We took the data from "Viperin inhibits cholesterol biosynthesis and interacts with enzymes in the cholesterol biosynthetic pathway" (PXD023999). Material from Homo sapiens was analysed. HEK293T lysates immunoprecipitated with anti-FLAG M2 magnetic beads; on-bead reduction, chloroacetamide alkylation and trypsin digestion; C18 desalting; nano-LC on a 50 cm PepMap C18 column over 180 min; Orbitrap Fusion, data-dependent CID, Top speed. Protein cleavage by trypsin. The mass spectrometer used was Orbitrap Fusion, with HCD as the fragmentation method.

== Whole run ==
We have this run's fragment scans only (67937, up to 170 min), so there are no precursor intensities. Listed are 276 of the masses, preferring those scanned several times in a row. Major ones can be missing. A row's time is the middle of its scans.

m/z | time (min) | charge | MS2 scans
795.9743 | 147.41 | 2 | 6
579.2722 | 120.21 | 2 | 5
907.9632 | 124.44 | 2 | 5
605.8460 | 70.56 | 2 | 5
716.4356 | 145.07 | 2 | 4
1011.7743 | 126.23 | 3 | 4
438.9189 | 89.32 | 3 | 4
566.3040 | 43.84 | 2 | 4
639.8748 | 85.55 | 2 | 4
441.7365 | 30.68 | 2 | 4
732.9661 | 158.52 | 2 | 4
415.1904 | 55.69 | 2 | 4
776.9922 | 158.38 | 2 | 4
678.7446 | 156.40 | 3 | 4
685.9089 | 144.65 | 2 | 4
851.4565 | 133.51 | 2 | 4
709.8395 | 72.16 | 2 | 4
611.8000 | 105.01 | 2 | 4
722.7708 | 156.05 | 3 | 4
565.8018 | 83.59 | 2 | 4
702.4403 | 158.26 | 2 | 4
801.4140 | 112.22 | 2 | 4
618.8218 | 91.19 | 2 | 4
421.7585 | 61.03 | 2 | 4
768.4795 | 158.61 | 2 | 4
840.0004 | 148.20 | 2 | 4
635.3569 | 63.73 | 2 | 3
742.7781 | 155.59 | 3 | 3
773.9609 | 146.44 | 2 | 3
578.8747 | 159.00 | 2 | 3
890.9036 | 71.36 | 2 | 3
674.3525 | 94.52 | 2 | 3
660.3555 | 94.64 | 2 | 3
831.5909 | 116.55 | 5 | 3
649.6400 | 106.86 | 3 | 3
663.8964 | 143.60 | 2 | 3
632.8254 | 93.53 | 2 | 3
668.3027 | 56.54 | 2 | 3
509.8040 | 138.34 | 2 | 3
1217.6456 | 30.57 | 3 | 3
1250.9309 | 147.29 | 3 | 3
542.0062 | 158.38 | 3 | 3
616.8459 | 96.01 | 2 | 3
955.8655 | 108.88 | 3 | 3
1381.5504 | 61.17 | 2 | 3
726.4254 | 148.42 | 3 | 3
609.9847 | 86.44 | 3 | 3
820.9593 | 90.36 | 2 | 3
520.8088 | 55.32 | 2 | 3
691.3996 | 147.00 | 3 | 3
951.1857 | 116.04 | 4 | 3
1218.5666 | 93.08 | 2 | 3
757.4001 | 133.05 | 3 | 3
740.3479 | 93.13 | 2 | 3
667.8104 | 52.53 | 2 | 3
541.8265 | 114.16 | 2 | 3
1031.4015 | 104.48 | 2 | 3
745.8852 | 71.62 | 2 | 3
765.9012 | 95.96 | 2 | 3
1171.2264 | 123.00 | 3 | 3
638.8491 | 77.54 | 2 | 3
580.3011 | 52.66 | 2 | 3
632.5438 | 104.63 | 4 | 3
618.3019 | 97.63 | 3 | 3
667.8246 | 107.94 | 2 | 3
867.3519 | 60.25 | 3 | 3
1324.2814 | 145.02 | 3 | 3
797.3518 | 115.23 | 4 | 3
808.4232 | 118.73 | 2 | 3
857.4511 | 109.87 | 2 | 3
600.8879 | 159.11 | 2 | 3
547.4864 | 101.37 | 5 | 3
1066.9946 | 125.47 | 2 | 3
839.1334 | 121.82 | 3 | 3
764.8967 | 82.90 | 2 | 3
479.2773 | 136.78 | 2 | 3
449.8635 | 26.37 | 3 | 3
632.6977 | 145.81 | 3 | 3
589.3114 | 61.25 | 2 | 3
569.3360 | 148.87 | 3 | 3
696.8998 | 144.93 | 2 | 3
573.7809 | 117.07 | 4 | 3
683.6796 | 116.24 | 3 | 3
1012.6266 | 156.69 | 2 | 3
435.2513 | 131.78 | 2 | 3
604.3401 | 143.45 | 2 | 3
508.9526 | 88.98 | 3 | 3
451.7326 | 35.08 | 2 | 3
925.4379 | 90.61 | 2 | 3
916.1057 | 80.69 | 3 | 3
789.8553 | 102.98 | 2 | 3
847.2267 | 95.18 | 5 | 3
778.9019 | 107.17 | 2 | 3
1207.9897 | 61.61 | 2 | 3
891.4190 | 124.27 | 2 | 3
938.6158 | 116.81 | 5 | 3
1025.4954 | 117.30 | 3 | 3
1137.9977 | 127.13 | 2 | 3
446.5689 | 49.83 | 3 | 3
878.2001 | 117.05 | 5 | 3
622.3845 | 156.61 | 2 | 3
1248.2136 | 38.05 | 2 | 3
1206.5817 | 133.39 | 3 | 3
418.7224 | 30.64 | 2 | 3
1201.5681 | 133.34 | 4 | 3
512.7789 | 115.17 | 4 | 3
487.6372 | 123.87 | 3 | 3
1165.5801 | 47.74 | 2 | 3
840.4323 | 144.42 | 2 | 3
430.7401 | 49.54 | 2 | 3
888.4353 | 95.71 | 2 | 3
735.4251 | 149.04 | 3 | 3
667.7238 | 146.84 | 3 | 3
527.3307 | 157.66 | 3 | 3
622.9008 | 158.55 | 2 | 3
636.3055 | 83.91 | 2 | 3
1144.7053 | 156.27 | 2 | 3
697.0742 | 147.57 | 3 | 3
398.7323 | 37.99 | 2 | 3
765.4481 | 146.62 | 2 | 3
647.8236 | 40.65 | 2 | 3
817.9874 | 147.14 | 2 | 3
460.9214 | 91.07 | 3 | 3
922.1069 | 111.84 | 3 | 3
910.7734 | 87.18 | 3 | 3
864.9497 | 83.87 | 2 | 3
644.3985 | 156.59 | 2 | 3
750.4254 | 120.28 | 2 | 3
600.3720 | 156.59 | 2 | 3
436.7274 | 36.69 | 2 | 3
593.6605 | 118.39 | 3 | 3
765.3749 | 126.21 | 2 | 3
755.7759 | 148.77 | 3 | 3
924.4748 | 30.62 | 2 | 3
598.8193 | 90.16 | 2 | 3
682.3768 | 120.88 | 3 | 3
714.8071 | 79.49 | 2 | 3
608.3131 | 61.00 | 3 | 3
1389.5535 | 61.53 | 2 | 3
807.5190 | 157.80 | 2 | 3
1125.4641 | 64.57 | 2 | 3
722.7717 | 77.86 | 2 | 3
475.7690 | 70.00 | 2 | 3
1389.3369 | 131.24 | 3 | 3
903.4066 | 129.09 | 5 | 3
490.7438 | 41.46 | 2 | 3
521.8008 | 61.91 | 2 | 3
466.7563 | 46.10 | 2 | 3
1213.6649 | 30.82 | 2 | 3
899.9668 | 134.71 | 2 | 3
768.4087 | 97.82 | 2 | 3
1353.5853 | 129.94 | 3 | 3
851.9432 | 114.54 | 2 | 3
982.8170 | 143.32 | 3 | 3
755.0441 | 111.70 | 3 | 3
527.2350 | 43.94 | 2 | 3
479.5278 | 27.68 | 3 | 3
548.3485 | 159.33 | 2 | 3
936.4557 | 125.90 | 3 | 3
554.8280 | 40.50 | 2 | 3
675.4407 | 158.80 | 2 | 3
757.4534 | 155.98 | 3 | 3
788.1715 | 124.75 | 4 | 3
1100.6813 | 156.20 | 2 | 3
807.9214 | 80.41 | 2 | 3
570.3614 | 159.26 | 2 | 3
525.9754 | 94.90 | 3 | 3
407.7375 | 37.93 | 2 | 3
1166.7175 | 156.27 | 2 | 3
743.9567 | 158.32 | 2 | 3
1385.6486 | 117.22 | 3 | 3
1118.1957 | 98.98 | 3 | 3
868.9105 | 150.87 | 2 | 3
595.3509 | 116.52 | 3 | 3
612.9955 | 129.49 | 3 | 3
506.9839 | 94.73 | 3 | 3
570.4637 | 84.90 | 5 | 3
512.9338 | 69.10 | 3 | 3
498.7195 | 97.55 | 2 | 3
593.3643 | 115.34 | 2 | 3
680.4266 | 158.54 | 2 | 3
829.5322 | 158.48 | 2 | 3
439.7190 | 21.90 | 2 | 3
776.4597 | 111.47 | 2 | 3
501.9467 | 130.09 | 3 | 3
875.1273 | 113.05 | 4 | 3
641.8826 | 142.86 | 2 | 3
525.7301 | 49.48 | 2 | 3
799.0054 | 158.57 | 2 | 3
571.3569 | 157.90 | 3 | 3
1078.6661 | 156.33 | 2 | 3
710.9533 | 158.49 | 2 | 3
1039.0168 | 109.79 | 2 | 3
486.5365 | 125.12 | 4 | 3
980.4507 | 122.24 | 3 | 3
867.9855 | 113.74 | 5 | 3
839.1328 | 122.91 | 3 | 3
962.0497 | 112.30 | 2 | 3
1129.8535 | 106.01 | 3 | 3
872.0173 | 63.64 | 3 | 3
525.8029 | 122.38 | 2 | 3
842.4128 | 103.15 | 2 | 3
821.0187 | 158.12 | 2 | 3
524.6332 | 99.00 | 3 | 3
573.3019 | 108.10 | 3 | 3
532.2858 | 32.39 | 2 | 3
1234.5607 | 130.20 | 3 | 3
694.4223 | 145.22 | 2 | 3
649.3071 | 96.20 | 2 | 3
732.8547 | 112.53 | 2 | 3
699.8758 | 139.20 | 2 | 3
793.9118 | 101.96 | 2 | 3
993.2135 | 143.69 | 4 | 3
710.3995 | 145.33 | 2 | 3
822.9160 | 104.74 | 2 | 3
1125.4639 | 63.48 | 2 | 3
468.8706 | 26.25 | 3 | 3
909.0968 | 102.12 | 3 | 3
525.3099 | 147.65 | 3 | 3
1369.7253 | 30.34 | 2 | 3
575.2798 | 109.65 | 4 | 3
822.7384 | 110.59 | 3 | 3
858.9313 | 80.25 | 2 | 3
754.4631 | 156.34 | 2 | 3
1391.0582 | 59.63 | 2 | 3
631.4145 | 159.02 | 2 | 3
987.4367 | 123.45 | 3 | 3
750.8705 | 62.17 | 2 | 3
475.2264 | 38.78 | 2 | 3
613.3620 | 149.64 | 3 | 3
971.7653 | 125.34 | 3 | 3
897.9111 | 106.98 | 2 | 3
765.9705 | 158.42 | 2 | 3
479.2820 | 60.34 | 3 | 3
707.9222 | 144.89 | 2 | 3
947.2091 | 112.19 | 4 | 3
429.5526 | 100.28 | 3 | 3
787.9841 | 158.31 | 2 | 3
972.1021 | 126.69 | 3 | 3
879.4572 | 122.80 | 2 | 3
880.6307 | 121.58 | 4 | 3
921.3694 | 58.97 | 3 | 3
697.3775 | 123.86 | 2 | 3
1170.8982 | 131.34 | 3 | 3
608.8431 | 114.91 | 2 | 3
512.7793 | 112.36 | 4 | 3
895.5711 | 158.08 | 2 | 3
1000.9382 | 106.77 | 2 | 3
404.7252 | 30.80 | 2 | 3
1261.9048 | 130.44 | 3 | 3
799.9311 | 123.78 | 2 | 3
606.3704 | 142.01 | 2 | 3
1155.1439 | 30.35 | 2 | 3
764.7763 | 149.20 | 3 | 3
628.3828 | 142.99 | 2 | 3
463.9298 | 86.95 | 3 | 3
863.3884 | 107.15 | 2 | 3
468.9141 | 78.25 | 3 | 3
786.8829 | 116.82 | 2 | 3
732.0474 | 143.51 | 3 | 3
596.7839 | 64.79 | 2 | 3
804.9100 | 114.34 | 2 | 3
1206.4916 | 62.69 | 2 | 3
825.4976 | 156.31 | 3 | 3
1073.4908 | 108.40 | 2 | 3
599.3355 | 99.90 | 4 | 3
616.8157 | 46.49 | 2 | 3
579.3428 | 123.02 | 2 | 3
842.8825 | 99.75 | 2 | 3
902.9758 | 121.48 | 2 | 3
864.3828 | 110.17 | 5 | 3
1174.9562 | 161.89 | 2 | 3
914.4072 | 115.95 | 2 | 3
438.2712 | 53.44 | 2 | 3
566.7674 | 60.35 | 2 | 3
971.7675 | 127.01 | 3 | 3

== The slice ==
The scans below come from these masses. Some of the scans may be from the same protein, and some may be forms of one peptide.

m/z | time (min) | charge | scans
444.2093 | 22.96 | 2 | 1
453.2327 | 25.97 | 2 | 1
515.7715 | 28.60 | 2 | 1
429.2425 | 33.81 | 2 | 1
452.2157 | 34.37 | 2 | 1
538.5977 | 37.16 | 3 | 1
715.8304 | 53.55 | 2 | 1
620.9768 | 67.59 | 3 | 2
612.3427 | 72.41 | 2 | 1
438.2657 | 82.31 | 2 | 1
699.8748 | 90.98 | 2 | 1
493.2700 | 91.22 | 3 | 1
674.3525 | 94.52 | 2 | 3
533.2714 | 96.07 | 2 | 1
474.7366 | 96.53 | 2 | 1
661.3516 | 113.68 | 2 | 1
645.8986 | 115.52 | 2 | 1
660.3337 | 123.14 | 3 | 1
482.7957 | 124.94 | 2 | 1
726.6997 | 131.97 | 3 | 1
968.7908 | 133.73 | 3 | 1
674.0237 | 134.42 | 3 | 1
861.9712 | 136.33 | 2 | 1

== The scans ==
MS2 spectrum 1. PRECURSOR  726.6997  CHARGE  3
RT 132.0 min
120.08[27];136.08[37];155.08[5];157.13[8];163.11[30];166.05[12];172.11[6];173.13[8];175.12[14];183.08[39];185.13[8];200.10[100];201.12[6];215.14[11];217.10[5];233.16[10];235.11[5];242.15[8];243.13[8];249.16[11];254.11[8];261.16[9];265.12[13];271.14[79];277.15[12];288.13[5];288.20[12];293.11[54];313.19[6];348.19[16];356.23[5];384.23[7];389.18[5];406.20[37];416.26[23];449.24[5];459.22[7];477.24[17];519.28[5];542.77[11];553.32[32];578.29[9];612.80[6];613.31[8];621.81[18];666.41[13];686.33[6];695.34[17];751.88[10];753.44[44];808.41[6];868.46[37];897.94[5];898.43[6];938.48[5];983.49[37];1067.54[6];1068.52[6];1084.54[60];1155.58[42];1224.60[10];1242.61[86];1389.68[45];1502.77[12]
Plausible peptides:
- AQALYELFSATDDSLHQLR (99%)
Fragment annotation: 120.08 is imm. F, 136.08 is imm. Y, 157.13 is internal AL-CO, 172.11 is a2, 173.13 is internal SL-CO, 175.12 is y1, 183.08 is b2-NH3, 185.13 is internal AL, 200.10 is b2, 201.12 is internal SL, 215.14 is internal EL-CO, 217.10 is internal FS-H2O, 233.16 is internal LF-CO, 235.11 is internal FS, 242.15 is internal QL, 243.13 is internal EL, 249.16 is internal LY-CO, 254.11 is b3-NH3, 261.16 is internal LF, 265.12 is internal YE-CO, 271.14 is b3, 277.15 is internal LY, 288.20 is y2, 293.11 is internal YE, 313.19 is internal QAL, 348.19 is internal ALY, 356.23 is a4, 384.23 is b4, 406.20 is internal LYE, 416.26 is y3, 477.24 is internal ALYE, 519.28 is internal LYEL, 542.77 is y9++, 553.32 is y4, 578.29 is y10++, 612.80 is y11-H2O++, 621.81 is y11++, 666.41 is y5, 686.33 is y12-H2O++, 695.34 is y12++, 751.88 is y13++, 753.44 is y6, 868.46 is y7, 897.94 is y15++, 983.49 is y8, 1084.54 is y9, 1155.58 is y10, 1224.60 is y11-H2O, 1242.61 is y11, 1389.68 is y12, 1502.77 is y13

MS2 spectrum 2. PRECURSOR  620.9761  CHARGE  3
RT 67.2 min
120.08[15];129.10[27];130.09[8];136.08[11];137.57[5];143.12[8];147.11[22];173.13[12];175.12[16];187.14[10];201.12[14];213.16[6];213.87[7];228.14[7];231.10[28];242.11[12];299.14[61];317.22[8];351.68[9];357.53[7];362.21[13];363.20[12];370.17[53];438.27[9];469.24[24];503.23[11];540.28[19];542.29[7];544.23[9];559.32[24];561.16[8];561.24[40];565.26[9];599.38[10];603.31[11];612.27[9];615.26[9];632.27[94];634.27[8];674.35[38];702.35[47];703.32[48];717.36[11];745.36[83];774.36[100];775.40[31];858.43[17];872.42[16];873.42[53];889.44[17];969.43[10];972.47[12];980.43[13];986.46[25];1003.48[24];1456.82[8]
Plausible peptides:
- KGGEMEILNNTDNQGIK (99%)
Fragment annotation: 129.10 is y1-H2O, 130.09 is y1-NH3, 147.11 is y1, 317.22 is y3, 503.23 is b5, 542.29 is y5-NH3, 559.32 is y5, 632.27 is b6, 674.35 is y6, 745.36 is b7, 775.40 is y7, 858.43 is b8, 872.42 is y8-NH3, 889.44 is y8, 972.47 is b9, 986.46 is y9-NH3, 1003.48 is y9

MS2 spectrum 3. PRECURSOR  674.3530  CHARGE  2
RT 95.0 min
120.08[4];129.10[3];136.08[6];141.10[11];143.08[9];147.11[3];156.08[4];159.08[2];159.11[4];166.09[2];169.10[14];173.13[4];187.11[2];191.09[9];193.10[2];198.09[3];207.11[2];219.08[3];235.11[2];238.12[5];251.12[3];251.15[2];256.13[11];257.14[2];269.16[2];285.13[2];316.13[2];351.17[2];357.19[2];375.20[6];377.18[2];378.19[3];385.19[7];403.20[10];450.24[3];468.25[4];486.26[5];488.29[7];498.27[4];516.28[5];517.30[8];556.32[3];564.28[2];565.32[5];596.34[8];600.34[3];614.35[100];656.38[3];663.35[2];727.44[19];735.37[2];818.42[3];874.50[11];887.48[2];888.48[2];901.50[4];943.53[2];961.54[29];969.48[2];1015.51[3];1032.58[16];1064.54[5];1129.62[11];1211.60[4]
Plausible peptides:
- SMPASFLPPSSVK (99%)
Fragment annotation: 120.08 is imm. F, 129.10 is y1-H2O, 141.10 is internal PA-CO, 147.11 is y1, 159.08 is internal AS, 159.11 is internal SV-CO, 169.10 is internal PA, 187.11 is internal SV, 191.09 is a2, 207.11 is internal SF-CO, 219.08 is b2, 235.11 is internal SF, 238.12 is internal PAS-H2O, 256.13 is internal PAS, 316.13 is b3, 403.20 is internal PASF, 468.25 is internal PPSSV, 516.28 is internal PASFL, 517.30 is y5, 556.32 is y11-H2O++, 565.32 is y11++, 596.34 is y6-H2O, 614.35 is y6, 727.44 is y7, 874.50 is y8, 943.53 is y9-H2O, 961.54 is y9, 1032.58 is y10, 1129.62 is y11

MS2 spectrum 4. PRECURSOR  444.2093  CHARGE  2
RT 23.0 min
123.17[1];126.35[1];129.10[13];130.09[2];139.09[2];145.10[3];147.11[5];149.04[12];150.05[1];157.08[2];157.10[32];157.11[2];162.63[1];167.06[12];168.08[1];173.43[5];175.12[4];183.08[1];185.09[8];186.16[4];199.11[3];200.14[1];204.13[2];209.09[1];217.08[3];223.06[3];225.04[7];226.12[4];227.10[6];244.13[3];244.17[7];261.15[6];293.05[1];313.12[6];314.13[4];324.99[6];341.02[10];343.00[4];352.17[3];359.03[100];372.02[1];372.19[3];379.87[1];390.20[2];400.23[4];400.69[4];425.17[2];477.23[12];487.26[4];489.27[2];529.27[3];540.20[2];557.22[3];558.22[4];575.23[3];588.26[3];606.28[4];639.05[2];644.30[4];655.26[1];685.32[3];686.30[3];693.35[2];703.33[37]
Plausible peptides:
- SPPESENK (99%)
Fragment annotation: 129.10 is y1-H2O, 130.09 is y1-NH3, 147.11 is y1, 157.10 is a2, 185.09 is b2, 244.13 is y2-NH3, 261.15 is y2, 314.13 is internal PES, 352.17 is y6++, 372.19 is y3-H2O, 390.20 is y3, 400.69 is y7++, 477.23 is y4, 557.22 is internal PESEN, 606.28 is y5, 685.32 is y6-H2O, 686.30 is y6-NH3, 703.33 is y6

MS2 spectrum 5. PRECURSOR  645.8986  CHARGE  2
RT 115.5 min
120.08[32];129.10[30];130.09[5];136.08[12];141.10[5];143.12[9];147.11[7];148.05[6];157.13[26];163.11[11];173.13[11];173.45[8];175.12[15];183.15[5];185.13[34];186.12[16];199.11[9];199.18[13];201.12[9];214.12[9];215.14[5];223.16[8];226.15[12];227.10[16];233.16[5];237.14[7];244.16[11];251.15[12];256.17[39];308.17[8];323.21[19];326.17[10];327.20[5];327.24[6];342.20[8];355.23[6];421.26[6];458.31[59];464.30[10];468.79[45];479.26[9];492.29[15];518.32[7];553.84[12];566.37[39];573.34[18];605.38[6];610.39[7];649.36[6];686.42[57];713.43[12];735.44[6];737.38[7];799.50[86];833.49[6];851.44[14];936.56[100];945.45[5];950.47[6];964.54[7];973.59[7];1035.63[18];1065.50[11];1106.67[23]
Plausible peptides:
- ALAVHLLDLGLR (99%)
Fragment annotation: 157.13 is a2, 175.12 is y1, 185.13 is b2, 223.16 is internal HL-CO, 237.14 is internal VH, 251.15 is internal HL, 256.17 is b3, 308.17 is internal AVH, 327.24 is a4, 342.20 is internal LLD, 355.23 is b4, 421.26 is internal LAVH, 458.31 is y4, 464.30 is a5, 468.79 is y8++, 479.26 is internal HLLD, 492.29 is b5, 518.32 is y9++, 553.84 is y10++, 573.34 is y5, 605.38 is b6, 610.39 is y11++, 686.42 is y6, 799.50 is y7, 833.49 is b8, 936.56 is y8, 1035.63 is y9, 1106.67 is y10

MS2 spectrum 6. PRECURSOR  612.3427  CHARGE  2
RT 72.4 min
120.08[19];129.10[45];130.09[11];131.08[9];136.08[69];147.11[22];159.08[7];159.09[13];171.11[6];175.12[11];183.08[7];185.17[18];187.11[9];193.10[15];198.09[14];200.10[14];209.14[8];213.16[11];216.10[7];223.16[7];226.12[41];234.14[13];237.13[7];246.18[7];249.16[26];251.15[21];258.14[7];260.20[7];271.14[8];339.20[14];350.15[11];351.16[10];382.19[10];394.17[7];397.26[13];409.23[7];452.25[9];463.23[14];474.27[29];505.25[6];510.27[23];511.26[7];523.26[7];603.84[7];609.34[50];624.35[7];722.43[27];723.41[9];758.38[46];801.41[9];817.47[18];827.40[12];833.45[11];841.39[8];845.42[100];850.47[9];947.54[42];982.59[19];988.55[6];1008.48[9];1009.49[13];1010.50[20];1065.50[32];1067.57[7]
Plausible peptides:
- IYPQIPDHLK (99%)
Fragment annotation: 129.10 is y1-H2O, 130.09 is y1-NH3, 136.08 is imm. Y, 147.11 is y1, 249.16 is a2, 260.20 is y2, 339.20 is internal PQI, 350.15 is internal PDH, 397.26 is y3, 463.23 is internal IPDH, 474.27 is y8++, 603.84 is precursor-NH3++, 609.34 is y5, 722.43 is y6, 833.45 is y7-NH3, 850.47 is y7, 947.54 is y8

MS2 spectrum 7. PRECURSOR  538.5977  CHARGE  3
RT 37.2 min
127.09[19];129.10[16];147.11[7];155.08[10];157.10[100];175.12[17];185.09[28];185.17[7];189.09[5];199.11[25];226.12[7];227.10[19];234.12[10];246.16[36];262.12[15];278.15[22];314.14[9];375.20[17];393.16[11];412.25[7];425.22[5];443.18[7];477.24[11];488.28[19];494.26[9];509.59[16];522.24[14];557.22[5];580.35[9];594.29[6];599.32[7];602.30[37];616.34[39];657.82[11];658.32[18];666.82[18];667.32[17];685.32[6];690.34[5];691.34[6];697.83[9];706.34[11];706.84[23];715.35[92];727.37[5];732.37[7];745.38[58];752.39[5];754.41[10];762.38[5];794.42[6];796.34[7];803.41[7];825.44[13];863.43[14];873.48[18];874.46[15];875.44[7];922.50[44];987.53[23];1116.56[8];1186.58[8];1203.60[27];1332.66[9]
Against scan 4, this peptide measures about 726.37 Da heavier. Shared peaks include scan 4's b2. Shifted by that mass, divided by the ion's charge: scan 4's y1 to 873.48 (y7 here), y2 to 987.53 (y8 here), y3 to 1116.56 (y9 here), y4 to 1203.60 (y10 here), y6++ to 715.35 (y12++ here).
Plausible peptides:
- SPPESENKEQLEAR (99%)
Fragment annotation: 157.10 is a2, 175.12 is y1, 185.09 is b2, 199.11 is internal PE-CO, 227.10 is internal PE, 246.16 is y2, 314.14 is internal PES, 375.20 is y3, 443.18 is internal PESE, 477.24 is y12+++, 488.28 is y4, 494.26 is y8++, 509.59 is y13+++, 557.22 is internal PESEN, 599.32 is y5-NH3, 602.30 is y10++, 616.34 is y5, 657.82 is y11-H2O++, 666.82 is y11++, 685.32 is internal PESENK, 706.34 is y12-H2O++, 706.84 is y12-NH3++, 715.35 is y12++, 727.37 is y6-H2O, 745.38 is y6, 873.48 is y7, 987.53 is y8, 1116.56 is y9, 1203.60 is y10

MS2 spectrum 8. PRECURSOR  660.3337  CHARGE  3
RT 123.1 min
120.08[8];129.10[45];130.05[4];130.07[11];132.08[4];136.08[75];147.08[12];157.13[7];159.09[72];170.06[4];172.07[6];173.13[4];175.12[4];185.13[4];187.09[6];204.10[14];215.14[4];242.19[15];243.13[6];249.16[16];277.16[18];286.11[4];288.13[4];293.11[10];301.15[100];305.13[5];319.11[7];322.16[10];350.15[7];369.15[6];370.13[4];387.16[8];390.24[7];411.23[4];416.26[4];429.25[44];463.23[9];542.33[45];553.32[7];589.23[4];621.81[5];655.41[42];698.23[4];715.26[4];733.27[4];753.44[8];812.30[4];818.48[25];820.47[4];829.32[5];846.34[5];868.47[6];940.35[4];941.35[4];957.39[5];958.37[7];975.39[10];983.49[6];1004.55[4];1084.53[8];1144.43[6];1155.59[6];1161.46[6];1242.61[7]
Relative to scan 1, the neutral mass is about 199.10 Da lighter. Recurring here: that scan's y4, y6, y7, y8, y9, y10, y11 and y11++. Moved by the same mass: that scan's b4 to 185.13 (b2 here).
Plausible peptides:
- ALYELFSATDDSLHQLR (98%)
Fragment annotation: 120.08 is imm. F, 136.08 is imm. Y, 157.13 is a2, 175.12 is y1, 185.13 is b2, 416.26 is y3, 553.32 is y4, 621.81 is y11++, 753.44 is y6, 868.47 is y7, 983.49 is y8, 1084.53 is y9, 1155.59 is y10, 1242.61 is y11

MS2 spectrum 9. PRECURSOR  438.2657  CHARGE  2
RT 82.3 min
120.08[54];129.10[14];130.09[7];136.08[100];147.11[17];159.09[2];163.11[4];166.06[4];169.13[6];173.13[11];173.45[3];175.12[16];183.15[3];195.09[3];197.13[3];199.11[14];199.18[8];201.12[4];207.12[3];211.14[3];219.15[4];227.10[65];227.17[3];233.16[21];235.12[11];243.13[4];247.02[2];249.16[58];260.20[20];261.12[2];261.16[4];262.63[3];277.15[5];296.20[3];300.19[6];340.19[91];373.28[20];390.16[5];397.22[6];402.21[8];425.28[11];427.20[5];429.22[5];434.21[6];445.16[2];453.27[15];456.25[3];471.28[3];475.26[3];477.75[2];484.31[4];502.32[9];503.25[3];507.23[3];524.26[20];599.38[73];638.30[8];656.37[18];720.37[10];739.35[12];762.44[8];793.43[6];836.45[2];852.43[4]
Plausible peptides:
- IYPELLK (99%)
Fragment annotation: 129.10 is y1-H2O, 130.09 is y1-NH3, 136.08 is imm. Y, 147.11 is y1, 249.16 is a2, 260.20 is y2, 277.15 is b2, 300.19 is y5++, 340.19 is internal PEL, 373.28 is y3, 390.16 is internal YPE, 453.27 is internal PELL, 475.26 is a4, 484.31 is y4-H2O, 502.32 is y4, 503.25 is b4, 599.38 is y5, 762.44 is y6

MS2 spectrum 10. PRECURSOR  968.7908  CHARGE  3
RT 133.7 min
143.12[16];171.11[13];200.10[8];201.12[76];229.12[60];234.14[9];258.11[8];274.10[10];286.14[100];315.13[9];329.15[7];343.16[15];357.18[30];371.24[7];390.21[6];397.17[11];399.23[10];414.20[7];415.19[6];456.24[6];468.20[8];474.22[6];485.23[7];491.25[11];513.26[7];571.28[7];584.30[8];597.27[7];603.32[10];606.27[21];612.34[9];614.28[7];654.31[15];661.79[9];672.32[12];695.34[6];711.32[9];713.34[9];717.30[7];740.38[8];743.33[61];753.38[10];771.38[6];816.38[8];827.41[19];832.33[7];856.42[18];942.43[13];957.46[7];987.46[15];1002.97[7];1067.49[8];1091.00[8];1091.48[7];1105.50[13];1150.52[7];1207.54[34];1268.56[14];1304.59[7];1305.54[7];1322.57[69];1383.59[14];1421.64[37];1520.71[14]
Plausible peptides:
- DLGLGDTVEGLDAQVVN(+0.98)GYMIHDQESK (99%)
Fragment annotation: 143.12 is internal LG-CO, 171.11 is internal LG, 200.10 is internal AQ, 201.12 is a2, 229.12 is b2, 234.14 is y2, 258.11 is internal QE, 274.10 is internal GDT, 286.14 is b3, 315.13 is internal DAQ, 343.16 is internal GLGD, 357.18 is internal GLDA, 399.23 is b4, 414.20 is internal DAQV, 415.19 is internal EGLD, 456.24 is b5, 474.22 is y4-NH3, 485.23 is y8-H2O++, 491.25 is y4, 571.28 is b6, 606.27 is y5, 654.31 is b7-H2O, 661.79 is y11++, 672.32 is b7, 711.32 is y12++, 743.33 is y6, 753.38 is b8-H2O, 771.38 is b8, 816.38 is y14-NH3++, 856.42 is y7, 957.46 is b10, 987.46 is y8, 1002.97 is y18++, 1067.49 is y19++, 1150.52 is y9, 1207.54 is y10, 1305.54 is y11-NH3, 1322.57 is y11, 1421.64 is y12, 1520.71 is y13

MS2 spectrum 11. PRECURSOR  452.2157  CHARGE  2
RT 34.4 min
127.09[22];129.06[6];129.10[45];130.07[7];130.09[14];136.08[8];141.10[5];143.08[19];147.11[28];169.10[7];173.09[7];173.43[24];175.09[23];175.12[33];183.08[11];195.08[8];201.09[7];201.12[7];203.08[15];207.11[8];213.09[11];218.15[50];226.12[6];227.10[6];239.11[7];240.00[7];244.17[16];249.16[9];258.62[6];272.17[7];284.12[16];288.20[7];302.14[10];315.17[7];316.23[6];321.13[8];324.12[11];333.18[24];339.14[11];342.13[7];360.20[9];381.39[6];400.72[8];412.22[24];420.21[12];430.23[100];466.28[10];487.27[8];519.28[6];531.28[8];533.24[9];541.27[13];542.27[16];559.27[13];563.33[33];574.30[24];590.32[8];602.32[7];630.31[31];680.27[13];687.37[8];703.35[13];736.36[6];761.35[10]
Plausible peptides:
- AAMAEPN(+0.98)AK (99%)
Fragment annotation: 129.10 is y1-H2O, 130.09 is y1-NH3, 143.08 is b2, 147.11 is y1, 201.12 is y2-NH3, 218.15 is y2, 284.12 is internal PN(+0.98)A, 315.17 is y3-H2O, 324.12 is internal EPN(+0.98)-H2O, 333.18 is y3, 342.13 is internal EPN(+0.98), 412.22 is y4-H2O, 430.23 is y4, 541.27 is y5-H2O, 559.27 is y5, 630.31 is y6, 761.35 is y7

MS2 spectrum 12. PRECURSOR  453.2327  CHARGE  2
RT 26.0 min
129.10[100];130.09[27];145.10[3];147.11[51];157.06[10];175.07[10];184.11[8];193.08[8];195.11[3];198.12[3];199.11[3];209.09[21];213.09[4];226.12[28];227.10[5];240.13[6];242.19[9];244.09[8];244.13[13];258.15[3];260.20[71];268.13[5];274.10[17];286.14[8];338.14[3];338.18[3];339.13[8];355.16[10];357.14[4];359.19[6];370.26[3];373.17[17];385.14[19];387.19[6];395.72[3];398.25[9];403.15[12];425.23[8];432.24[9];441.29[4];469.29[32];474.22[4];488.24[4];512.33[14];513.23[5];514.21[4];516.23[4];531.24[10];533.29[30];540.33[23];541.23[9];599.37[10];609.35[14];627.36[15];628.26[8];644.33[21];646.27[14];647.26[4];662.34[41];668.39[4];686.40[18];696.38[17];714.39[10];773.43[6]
Plausible peptides:
- DKETGDIK (99%)
Fragment annotation: 129.10 is y1-H2O, 130.09 is y1-NH3, 147.11 is y1, 226.12 is b2-H2O, 227.10 is b2-NH3, 242.19 is y2-H2O, 244.13 is b2, 258.15 is y5-H2O++, 260.20 is y2, 274.10 is internal TGD, 286.14 is internal GDI, 355.16 is b3-H2O, 359.19 is internal KET, 373.17 is b3, 387.19 is internal TGDI, 395.72 is y7++, 403.15 is internal ETGD, 432.24 is y4, 474.22 is b4, 513.23 is b5-H2O, 514.21 is b5-NH3, 531.24 is b5, 533.29 is y5, 628.26 is b6-H2O, 644.33 is y6-H2O, 646.27 is b6, 662.34 is y6
Further peaks fit a co-eluting peptide: RAAVAASSSS (2+, m/z 453.74): 193.08 is y2, 398.25 is b4, 469.29 is b5, 540.33 is b6, 627.36 is b7, 714.39 is b8

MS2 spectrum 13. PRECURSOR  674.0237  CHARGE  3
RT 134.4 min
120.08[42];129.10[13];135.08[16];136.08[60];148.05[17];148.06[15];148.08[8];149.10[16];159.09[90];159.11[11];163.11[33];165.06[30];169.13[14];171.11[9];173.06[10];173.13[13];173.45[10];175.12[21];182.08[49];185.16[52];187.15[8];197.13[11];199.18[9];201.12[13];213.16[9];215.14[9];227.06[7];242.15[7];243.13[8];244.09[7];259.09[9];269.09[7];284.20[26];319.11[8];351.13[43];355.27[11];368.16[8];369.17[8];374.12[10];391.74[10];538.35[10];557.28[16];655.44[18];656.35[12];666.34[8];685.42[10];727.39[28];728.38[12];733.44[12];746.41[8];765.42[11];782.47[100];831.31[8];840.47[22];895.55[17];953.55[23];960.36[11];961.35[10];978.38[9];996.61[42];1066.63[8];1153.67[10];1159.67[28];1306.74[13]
Plausible peptides:
- VIQDEEFYTLPFHLIR (99%)
Fragment annotation: 120.08 is imm. F, 136.08 is imm. Y, 175.12 is y1, 185.16 is a2, 213.16 is b2, 374.12 is internal DEE, 391.74 is y6++, 538.35 is y4, 685.42 is y5, 782.47 is y6, 895.55 is y7, 996.61 is y8, 1159.67 is y9, 1306.74 is y10

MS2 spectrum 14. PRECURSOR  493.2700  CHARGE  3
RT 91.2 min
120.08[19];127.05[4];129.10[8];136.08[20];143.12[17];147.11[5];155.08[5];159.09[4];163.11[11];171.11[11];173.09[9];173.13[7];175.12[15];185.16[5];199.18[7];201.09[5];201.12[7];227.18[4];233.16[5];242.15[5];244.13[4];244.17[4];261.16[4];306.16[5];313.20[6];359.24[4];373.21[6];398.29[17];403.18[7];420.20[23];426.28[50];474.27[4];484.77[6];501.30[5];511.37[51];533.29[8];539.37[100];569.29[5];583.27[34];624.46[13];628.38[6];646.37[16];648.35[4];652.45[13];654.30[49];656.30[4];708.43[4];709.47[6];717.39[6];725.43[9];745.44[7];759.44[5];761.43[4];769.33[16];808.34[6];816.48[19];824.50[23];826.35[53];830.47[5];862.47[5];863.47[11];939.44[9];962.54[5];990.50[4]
Plausible peptides:
- RGVLLLGDAYNMR (99%)
Fragment annotation: 136.08 is imm. Y, 143.12 is internal LG-CO, 171.11 is internal LG, 175.12 is y1, 199.18 is internal LL-CO, 227.18 is internal LL, 306.16 is y2, 313.20 is b3, 398.29 is a4, 403.18 is y3-NH3, 420.20 is y3, 426.28 is b4, 511.37 is a5, 539.37 is b5, 583.27 is y4, 624.46 is a6, 652.45 is b6, 654.30 is y5, 709.47 is b7, 769.33 is y6, 808.34 is y7-H2O, 824.50 is b8, 826.35 is y7, 939.44 is y8

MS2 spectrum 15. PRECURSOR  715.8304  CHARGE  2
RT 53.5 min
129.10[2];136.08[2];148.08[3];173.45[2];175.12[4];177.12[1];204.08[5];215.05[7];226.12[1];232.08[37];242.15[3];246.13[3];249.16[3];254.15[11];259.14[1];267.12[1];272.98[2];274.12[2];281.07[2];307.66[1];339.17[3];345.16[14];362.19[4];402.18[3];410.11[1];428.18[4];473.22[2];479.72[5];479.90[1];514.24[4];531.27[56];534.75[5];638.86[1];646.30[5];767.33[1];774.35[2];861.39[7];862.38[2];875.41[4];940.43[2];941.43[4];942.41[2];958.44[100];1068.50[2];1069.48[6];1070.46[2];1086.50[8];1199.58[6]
Plausible peptides:
- AC(+57.02)LQPSQDPQMR (99%)
Fragment annotation: 175.12 is y1, 204.08 is a2, 226.12 is internal QP, 232.08 is b2, 242.15 is internal LQ, 246.13 is internal C(+57.02)L-CO, 274.12 is internal C(+57.02)L, 345.16 is b3, 402.18 is internal C(+57.02)LQ, 428.18 is internal PSQD, 473.22 is b4, 479.72 is y8++, 514.24 is y4-NH3, 531.27 is y4, 534.75 is y9-H2O++, 646.30 is y5, 774.35 is y6, 861.39 is y7, 940.43 is y8-H2O, 958.44 is y8, 1069.48 is y9-NH3, 1086.50 is y9, 1199.58 is y10

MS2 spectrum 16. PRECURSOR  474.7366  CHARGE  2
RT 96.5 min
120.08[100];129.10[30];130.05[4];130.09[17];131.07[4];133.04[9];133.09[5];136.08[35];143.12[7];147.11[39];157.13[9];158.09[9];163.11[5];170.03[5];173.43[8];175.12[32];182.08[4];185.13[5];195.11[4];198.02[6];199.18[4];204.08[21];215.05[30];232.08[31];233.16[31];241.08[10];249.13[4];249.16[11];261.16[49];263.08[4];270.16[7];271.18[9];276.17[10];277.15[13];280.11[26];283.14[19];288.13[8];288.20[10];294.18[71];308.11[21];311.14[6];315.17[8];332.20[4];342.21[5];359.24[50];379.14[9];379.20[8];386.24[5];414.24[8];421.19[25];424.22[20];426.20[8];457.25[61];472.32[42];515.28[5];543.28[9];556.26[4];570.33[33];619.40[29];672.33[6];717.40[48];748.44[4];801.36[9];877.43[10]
Plausible peptides:
- AC(+57.02)FLYFK (99%)
Fragment annotation: 120.08 is imm. F, 129.10 is y1-H2O, 130.09 is y1-NH3, 133.04 is imm. C(cam), 136.08 is imm. Y, 147.11 is y1, 204.08 is a2, 232.08 is b2, 233.16 is internal FL-CO, 261.16 is internal FL, 276.17 is y2-H2O, 277.15 is y2-NH3, 280.11 is internal C(+57.02)F-CO, 283.14 is internal YF-CO, 294.18 is y2, 308.11 is internal C(+57.02)F, 311.14 is internal YF, 379.14 is b3, 421.19 is internal C(+57.02)FL, 424.22 is internal FLY, 457.25 is y3, 570.33 is y4, 717.40 is y5, 877.43 is y6
Further peaks fit a co-eluting peptide: KADVEEEFLALR (3+, m/z 473.92): 175.12 is y1, 288.20 is y2, 315.17 is b3, 359.24 is y3, 414.24 is b4, 472.32 is y4, 543.28 is b5, 619.40 is y5, 748.44 is y6, 801.36 is b7

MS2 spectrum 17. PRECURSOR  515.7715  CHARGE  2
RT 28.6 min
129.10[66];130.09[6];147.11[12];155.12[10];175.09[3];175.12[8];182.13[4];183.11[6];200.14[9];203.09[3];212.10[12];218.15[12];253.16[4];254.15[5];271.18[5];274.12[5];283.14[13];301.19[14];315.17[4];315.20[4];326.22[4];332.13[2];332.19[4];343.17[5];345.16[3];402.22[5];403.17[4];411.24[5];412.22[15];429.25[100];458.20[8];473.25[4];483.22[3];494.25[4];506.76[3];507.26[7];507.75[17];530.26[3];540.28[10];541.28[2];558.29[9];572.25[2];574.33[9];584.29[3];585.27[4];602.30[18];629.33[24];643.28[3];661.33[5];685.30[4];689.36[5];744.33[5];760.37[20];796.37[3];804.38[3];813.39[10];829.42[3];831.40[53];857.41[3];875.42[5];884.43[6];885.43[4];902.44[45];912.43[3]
Plausible peptides:
- KAAMAEPNAK (99%)
Fragment annotation: 129.10 is y1-H2O, 130.09 is y1-NH3, 147.11 is y1, 175.09 is internal AM-CO, 182.13 is b2-H2O, 183.11 is b2-NH3, 200.14 is b2, 203.09 is internal AM, 212.10 is internal PN, 218.15 is y2, 253.16 is b3-H2O, 254.15 is b3-NH3, 271.18 is b3, 274.12 is internal AAM, 283.14 is internal PNA, 315.17 is y6++, 332.13 is internal MAE, 332.19 is y3, 345.16 is internal AAMA, 402.22 is b4, 403.17 is internal AMAE, 411.24 is y4-H2O, 412.22 is y4-NH3, 429.25 is y4, 473.25 is b5, 506.76 is precursor-H2O++, 507.26 is precursor-NH3++, 540.28 is y5-H2O, 558.29 is y5, 584.29 is b6-H2O, 585.27 is b6-NH3, 602.30 is b6, 629.33 is y6, 760.37 is y7, 796.37 is b8-NH3, 813.39 is b8, 831.40 is y8, 884.43 is b9, 902.44 is y9

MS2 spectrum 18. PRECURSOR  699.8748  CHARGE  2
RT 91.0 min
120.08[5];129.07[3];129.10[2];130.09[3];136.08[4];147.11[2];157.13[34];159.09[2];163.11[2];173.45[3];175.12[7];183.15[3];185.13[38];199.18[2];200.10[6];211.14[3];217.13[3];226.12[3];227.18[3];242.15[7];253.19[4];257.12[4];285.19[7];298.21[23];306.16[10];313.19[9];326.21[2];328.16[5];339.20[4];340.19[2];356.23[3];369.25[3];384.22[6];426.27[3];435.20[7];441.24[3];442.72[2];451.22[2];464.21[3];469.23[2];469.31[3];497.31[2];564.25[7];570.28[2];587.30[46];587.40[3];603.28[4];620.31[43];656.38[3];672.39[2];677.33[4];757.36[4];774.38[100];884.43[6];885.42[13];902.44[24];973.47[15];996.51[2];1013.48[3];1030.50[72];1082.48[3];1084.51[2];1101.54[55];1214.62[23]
Plausible peptides:
- AILAGAQPIEEMR (99%)
Fragment annotation: 129.07 is internal AG, 157.13 is a2, 175.12 is y1, 183.15 is internal PI-CO, 185.13 is b2, 199.18 is internal IL-CO, 200.10 is internal AQ, 211.14 is internal PI, 226.12 is internal QP, 227.18 is internal IL, 242.15 is internal LAG, 257.12 is internal GAQ, 298.21 is b3, 306.16 is y2, 313.19 is internal LAGA, 328.16 is internal AGAQ, 339.20 is internal QPI, 369.25 is b4, 426.27 is b5, 435.20 is y3, 442.72 is y7-H2O++, 469.23 is internal PIEE, 469.31 is a6, 497.31 is b6, 564.25 is y4, 677.33 is y5, 757.36 is y6-NH3, 774.38 is y6, 884.43 is y7-H2O, 885.42 is y7-NH3, 902.44 is y7, 973.47 is y8, 1013.48 is y9-NH3, 1030.50 is y9, 1084.51 is y10-NH3, 1101.54 is y10, 1214.62 is y11

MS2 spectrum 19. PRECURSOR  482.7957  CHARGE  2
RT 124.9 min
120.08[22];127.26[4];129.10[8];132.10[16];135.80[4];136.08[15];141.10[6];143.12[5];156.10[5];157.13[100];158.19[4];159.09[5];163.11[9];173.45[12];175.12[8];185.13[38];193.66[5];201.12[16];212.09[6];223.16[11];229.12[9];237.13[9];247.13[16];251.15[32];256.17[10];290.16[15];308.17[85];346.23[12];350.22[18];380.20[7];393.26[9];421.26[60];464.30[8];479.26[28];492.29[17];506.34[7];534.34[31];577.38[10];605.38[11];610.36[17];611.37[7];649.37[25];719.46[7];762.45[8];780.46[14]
Relative to scan 5, this peptide measures about 326.21 Da lighter. The peaks in common include that scan's b2, b3, b5 and b6. Shifted by that mass: that scan's y4 to 132.10 (y1 here), y5 to 247.13 (y2 here), y8 to 610.36 (y5 here), y10 to 780.46 (y7 here).
Plausible peptides:
- ALAVHLLDL (99%)
Fragment annotation: 132.10 is y1, 157.13 is a2, 185.13 is b2, 229.12 is y2-H2O, 247.13 is y2, 256.17 is b3, 308.17 is internal AVH, 350.22 is internal VHL, 421.26 is internal LAVH, 464.30 is a5, 479.26 is internal HLLD, 492.29 is b5, 577.38 is a6, 605.38 is b6, 610.36 is y5, 762.45 is y7-H2O, 780.46 is y7

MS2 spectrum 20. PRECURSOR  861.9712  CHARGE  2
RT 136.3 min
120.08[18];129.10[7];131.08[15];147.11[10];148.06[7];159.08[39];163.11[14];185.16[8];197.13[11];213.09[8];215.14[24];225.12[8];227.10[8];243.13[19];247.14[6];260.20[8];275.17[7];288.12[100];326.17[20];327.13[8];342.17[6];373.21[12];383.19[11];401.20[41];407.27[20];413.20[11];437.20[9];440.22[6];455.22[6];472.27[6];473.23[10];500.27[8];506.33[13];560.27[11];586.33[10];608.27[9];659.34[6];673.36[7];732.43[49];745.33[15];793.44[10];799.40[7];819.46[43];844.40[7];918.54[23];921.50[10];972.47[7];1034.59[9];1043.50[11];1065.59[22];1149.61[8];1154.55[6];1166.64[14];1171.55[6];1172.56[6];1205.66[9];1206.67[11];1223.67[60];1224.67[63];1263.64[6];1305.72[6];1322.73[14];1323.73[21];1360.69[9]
Plausible peptides:
- SAELVGTFVSPEVFLK (99%)
Fragment annotation: 120.08 is imm. F, 129.10 is y1-H2O, 131.08 is a2, 147.11 is y1, 159.08 is b2, 215.14 is internal EL-CO, 225.12 is internal EL-H2O, 227.10 is internal PE, 243.13 is internal EL, 247.14 is internal FV, 260.20 is y2, 288.12 is b3, 326.17 is internal PEV, 373.21 is a4, 383.19 is b4-H2O, 401.20 is b4, 407.27 is y3, 500.27 is b5, 506.33 is y4, 732.43 is y6, 819.46 is y7, 918.54 is y8, 1065.59 is y9, 1166.64 is y10, 1205.66 is y11-H2O, 1206.67 is y11-H2O isotope, 1223.67 is y11, 1224.67 is y11 isotope, 1322.73 is y12, 1323.73 is y12 isotope

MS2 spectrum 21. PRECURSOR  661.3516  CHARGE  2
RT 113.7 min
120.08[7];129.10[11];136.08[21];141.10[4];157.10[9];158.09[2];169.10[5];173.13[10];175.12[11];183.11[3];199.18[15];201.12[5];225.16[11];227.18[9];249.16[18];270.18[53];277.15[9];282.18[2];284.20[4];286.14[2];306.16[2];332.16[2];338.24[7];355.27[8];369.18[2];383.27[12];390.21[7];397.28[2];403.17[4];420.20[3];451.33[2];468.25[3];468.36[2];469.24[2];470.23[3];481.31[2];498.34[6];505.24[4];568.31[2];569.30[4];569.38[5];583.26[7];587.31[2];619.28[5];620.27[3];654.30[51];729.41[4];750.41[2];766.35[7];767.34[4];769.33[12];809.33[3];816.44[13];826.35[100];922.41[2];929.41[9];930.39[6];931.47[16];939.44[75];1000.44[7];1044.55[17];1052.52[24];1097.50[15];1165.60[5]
Against scan 14, the neutral mass is about 156.10 Da lighter. The peaks in common include scan 14's y1, y2, y3, y4, y5, y6, y7 and y8. Moved by the same mass: that scan's b3 to 157.10 (b2 here), b4 to 270.18 (b3 here), b5 to 383.27 (b4 here).
Plausible peptides:
- GVLLLGDAYNMR (99%)
Fragment annotation: 129.10 is a2, 136.08 is imm. Y, 157.10 is b2, 158.09 is y1-NH3, 175.12 is y1, 199.18 is internal LL-CO, 227.18 is internal LL, 270.18 is b3, 284.20 is internal LLG, 286.14 is internal LGD, 306.16 is y2, 355.27 is a4, 383.27 is b4, 397.28 is internal LLLG, 403.17 is y3-NH3, 420.20 is y3, 583.26 is y4, 654.30 is y5, 769.33 is y6, 809.33 is y7-NH3, 826.35 is y7, 922.41 is y8-NH3, 939.44 is y8, 1052.52 is y9, 1165.60 is y10

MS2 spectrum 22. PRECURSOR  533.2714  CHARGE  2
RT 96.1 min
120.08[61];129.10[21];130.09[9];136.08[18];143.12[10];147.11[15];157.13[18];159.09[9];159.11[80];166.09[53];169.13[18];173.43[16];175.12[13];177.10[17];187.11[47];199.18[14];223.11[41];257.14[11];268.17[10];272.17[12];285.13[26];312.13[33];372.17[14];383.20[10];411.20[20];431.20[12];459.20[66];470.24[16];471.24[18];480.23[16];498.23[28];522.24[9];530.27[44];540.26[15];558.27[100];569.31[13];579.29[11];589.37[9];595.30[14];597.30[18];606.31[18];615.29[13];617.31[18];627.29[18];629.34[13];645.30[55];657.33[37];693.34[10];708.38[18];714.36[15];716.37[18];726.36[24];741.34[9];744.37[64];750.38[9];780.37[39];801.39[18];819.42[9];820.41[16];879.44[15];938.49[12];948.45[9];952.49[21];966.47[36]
Plausible peptides:
- VSVSSHFVGF (99%)
Fragment annotation: 120.08 is imm. F, 159.11 is a2, 166.09 is y1, 187.11 is b2, 223.11 is y2, 268.17 is b3-H2O, 312.13 is internal SSH, 372.17 is internal SHF, 411.20 is internal VSSH, 459.20 is internal SSHF, 471.24 is internal SHFV, 569.31 is a6, 579.29 is b6-H2O, 597.30 is b6, 606.31 is y5, 693.34 is y6, 716.37 is a7, 726.36 is b7-H2O, 744.37 is b7, 780.37 is y7, 879.44 is y8, 948.45 is y9-H2O, 966.47 is y9

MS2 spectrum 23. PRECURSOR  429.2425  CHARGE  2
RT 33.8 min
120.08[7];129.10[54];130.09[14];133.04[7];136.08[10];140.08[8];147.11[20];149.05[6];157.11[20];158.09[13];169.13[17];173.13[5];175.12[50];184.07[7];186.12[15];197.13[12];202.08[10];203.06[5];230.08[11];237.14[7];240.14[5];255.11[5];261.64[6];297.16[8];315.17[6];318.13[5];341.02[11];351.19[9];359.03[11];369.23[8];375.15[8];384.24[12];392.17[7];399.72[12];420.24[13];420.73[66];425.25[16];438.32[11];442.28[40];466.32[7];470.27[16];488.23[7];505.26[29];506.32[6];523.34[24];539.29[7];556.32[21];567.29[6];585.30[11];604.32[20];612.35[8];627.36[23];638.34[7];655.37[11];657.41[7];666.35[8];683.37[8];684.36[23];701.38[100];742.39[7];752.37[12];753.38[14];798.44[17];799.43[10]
Plausible peptides:
- RPVLGC(+57.02)R (99%)
Fragment annotation: 133.04 is imm. C(cam), 157.11 is y1-H2O, 158.09 is y1-NH3, 169.13 is internal PV-CO, 175.12 is y1, 197.13 is internal PV, 237.14 is b2-NH3, 318.13 is y2-NH3, 351.19 is y6++, 375.15 is y3-NH3, 392.17 is y3, 420.24 is precursor-H2O++, 420.73 is precursor-NH3++, 438.32 is a4, 466.32 is b4, 488.23 is y4-NH3, 505.26 is y4, 506.32 is b5-NH3, 523.34 is b5, 604.32 is y5, 655.37 is a6, 683.37 is b6, 684.36 is y6-NH3, 701.38 is y6

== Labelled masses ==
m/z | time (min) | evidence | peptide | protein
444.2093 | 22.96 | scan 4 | SPPESENK | SQLE
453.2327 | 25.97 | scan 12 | DKETGDIK | SQLE
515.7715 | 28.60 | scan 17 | KAAMAEPNAK | SQLE
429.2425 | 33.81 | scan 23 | RPVLGC(+57.02)R | DNAAF5
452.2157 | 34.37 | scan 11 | AAMAEPN(+0.98)AK | SQLE
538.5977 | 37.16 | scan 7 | SPPESENKEQLEAR | SQLE
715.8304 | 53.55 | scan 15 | AC(+57.02)LQPSQDPQMR | DNAAF5
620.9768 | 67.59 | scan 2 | KGGEMEILNNTDNQGIK | IQGAP2
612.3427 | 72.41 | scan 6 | IYPQIPDHLK | SQLE
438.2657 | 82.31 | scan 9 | IYPELLK | DNAAF5
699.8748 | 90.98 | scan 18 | AILAGAQPIEEMR | CKAP2
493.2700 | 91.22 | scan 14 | RGVLLLGDAYNMR | SQLE
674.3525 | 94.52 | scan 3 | SMPASFLPPSSVK | SQLE
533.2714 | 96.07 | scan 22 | VSVSSHFVGF | SQLE
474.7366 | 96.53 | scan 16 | AC(+57.02)FLYFK | SQLE
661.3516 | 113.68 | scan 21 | GVLLLGDAYNMR | SQLE
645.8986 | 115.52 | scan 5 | ALAVHLLDLGLR | DNAAF5
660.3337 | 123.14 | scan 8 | ALYELFSATDDSLHQLR | SQLE
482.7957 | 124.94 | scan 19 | ALAVHLLDL | DNAAF5
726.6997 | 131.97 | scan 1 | AQALYELFSATDDSLHQLR | SQLE
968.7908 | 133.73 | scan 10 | DLGLGDTVEGLDAQVVN(+0.98)GYMIHDQESK | SQLE
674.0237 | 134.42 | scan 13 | VIQDEEFYTLPFHLIR | KLHL11
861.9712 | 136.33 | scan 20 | SAELVGTFVSPEVFLK | DNAAF5

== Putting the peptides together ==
- Scans 1, 3, 4, 6, 7, 8, 10, 11, 12, 14, 16, 17, 21 and 22: 14 peptides of Squalene monooxygenase (SQLE, Q14534). These scans cover residues 83-96, 177-203, 235-244, 267-274, 300-309, 364-373, 387-399, 401-413, 470-488 and 490-496 of its 574 residues.
- Scans 5, 9, 15, 19, 20 and 23: 6 peptides of Dynein axonemal assembly factor 5 (DNAAF5, Q86Y56). These scans cover residues 94-105, 344-350, 423-438, 611-622 and 744-750 of its 855 residues.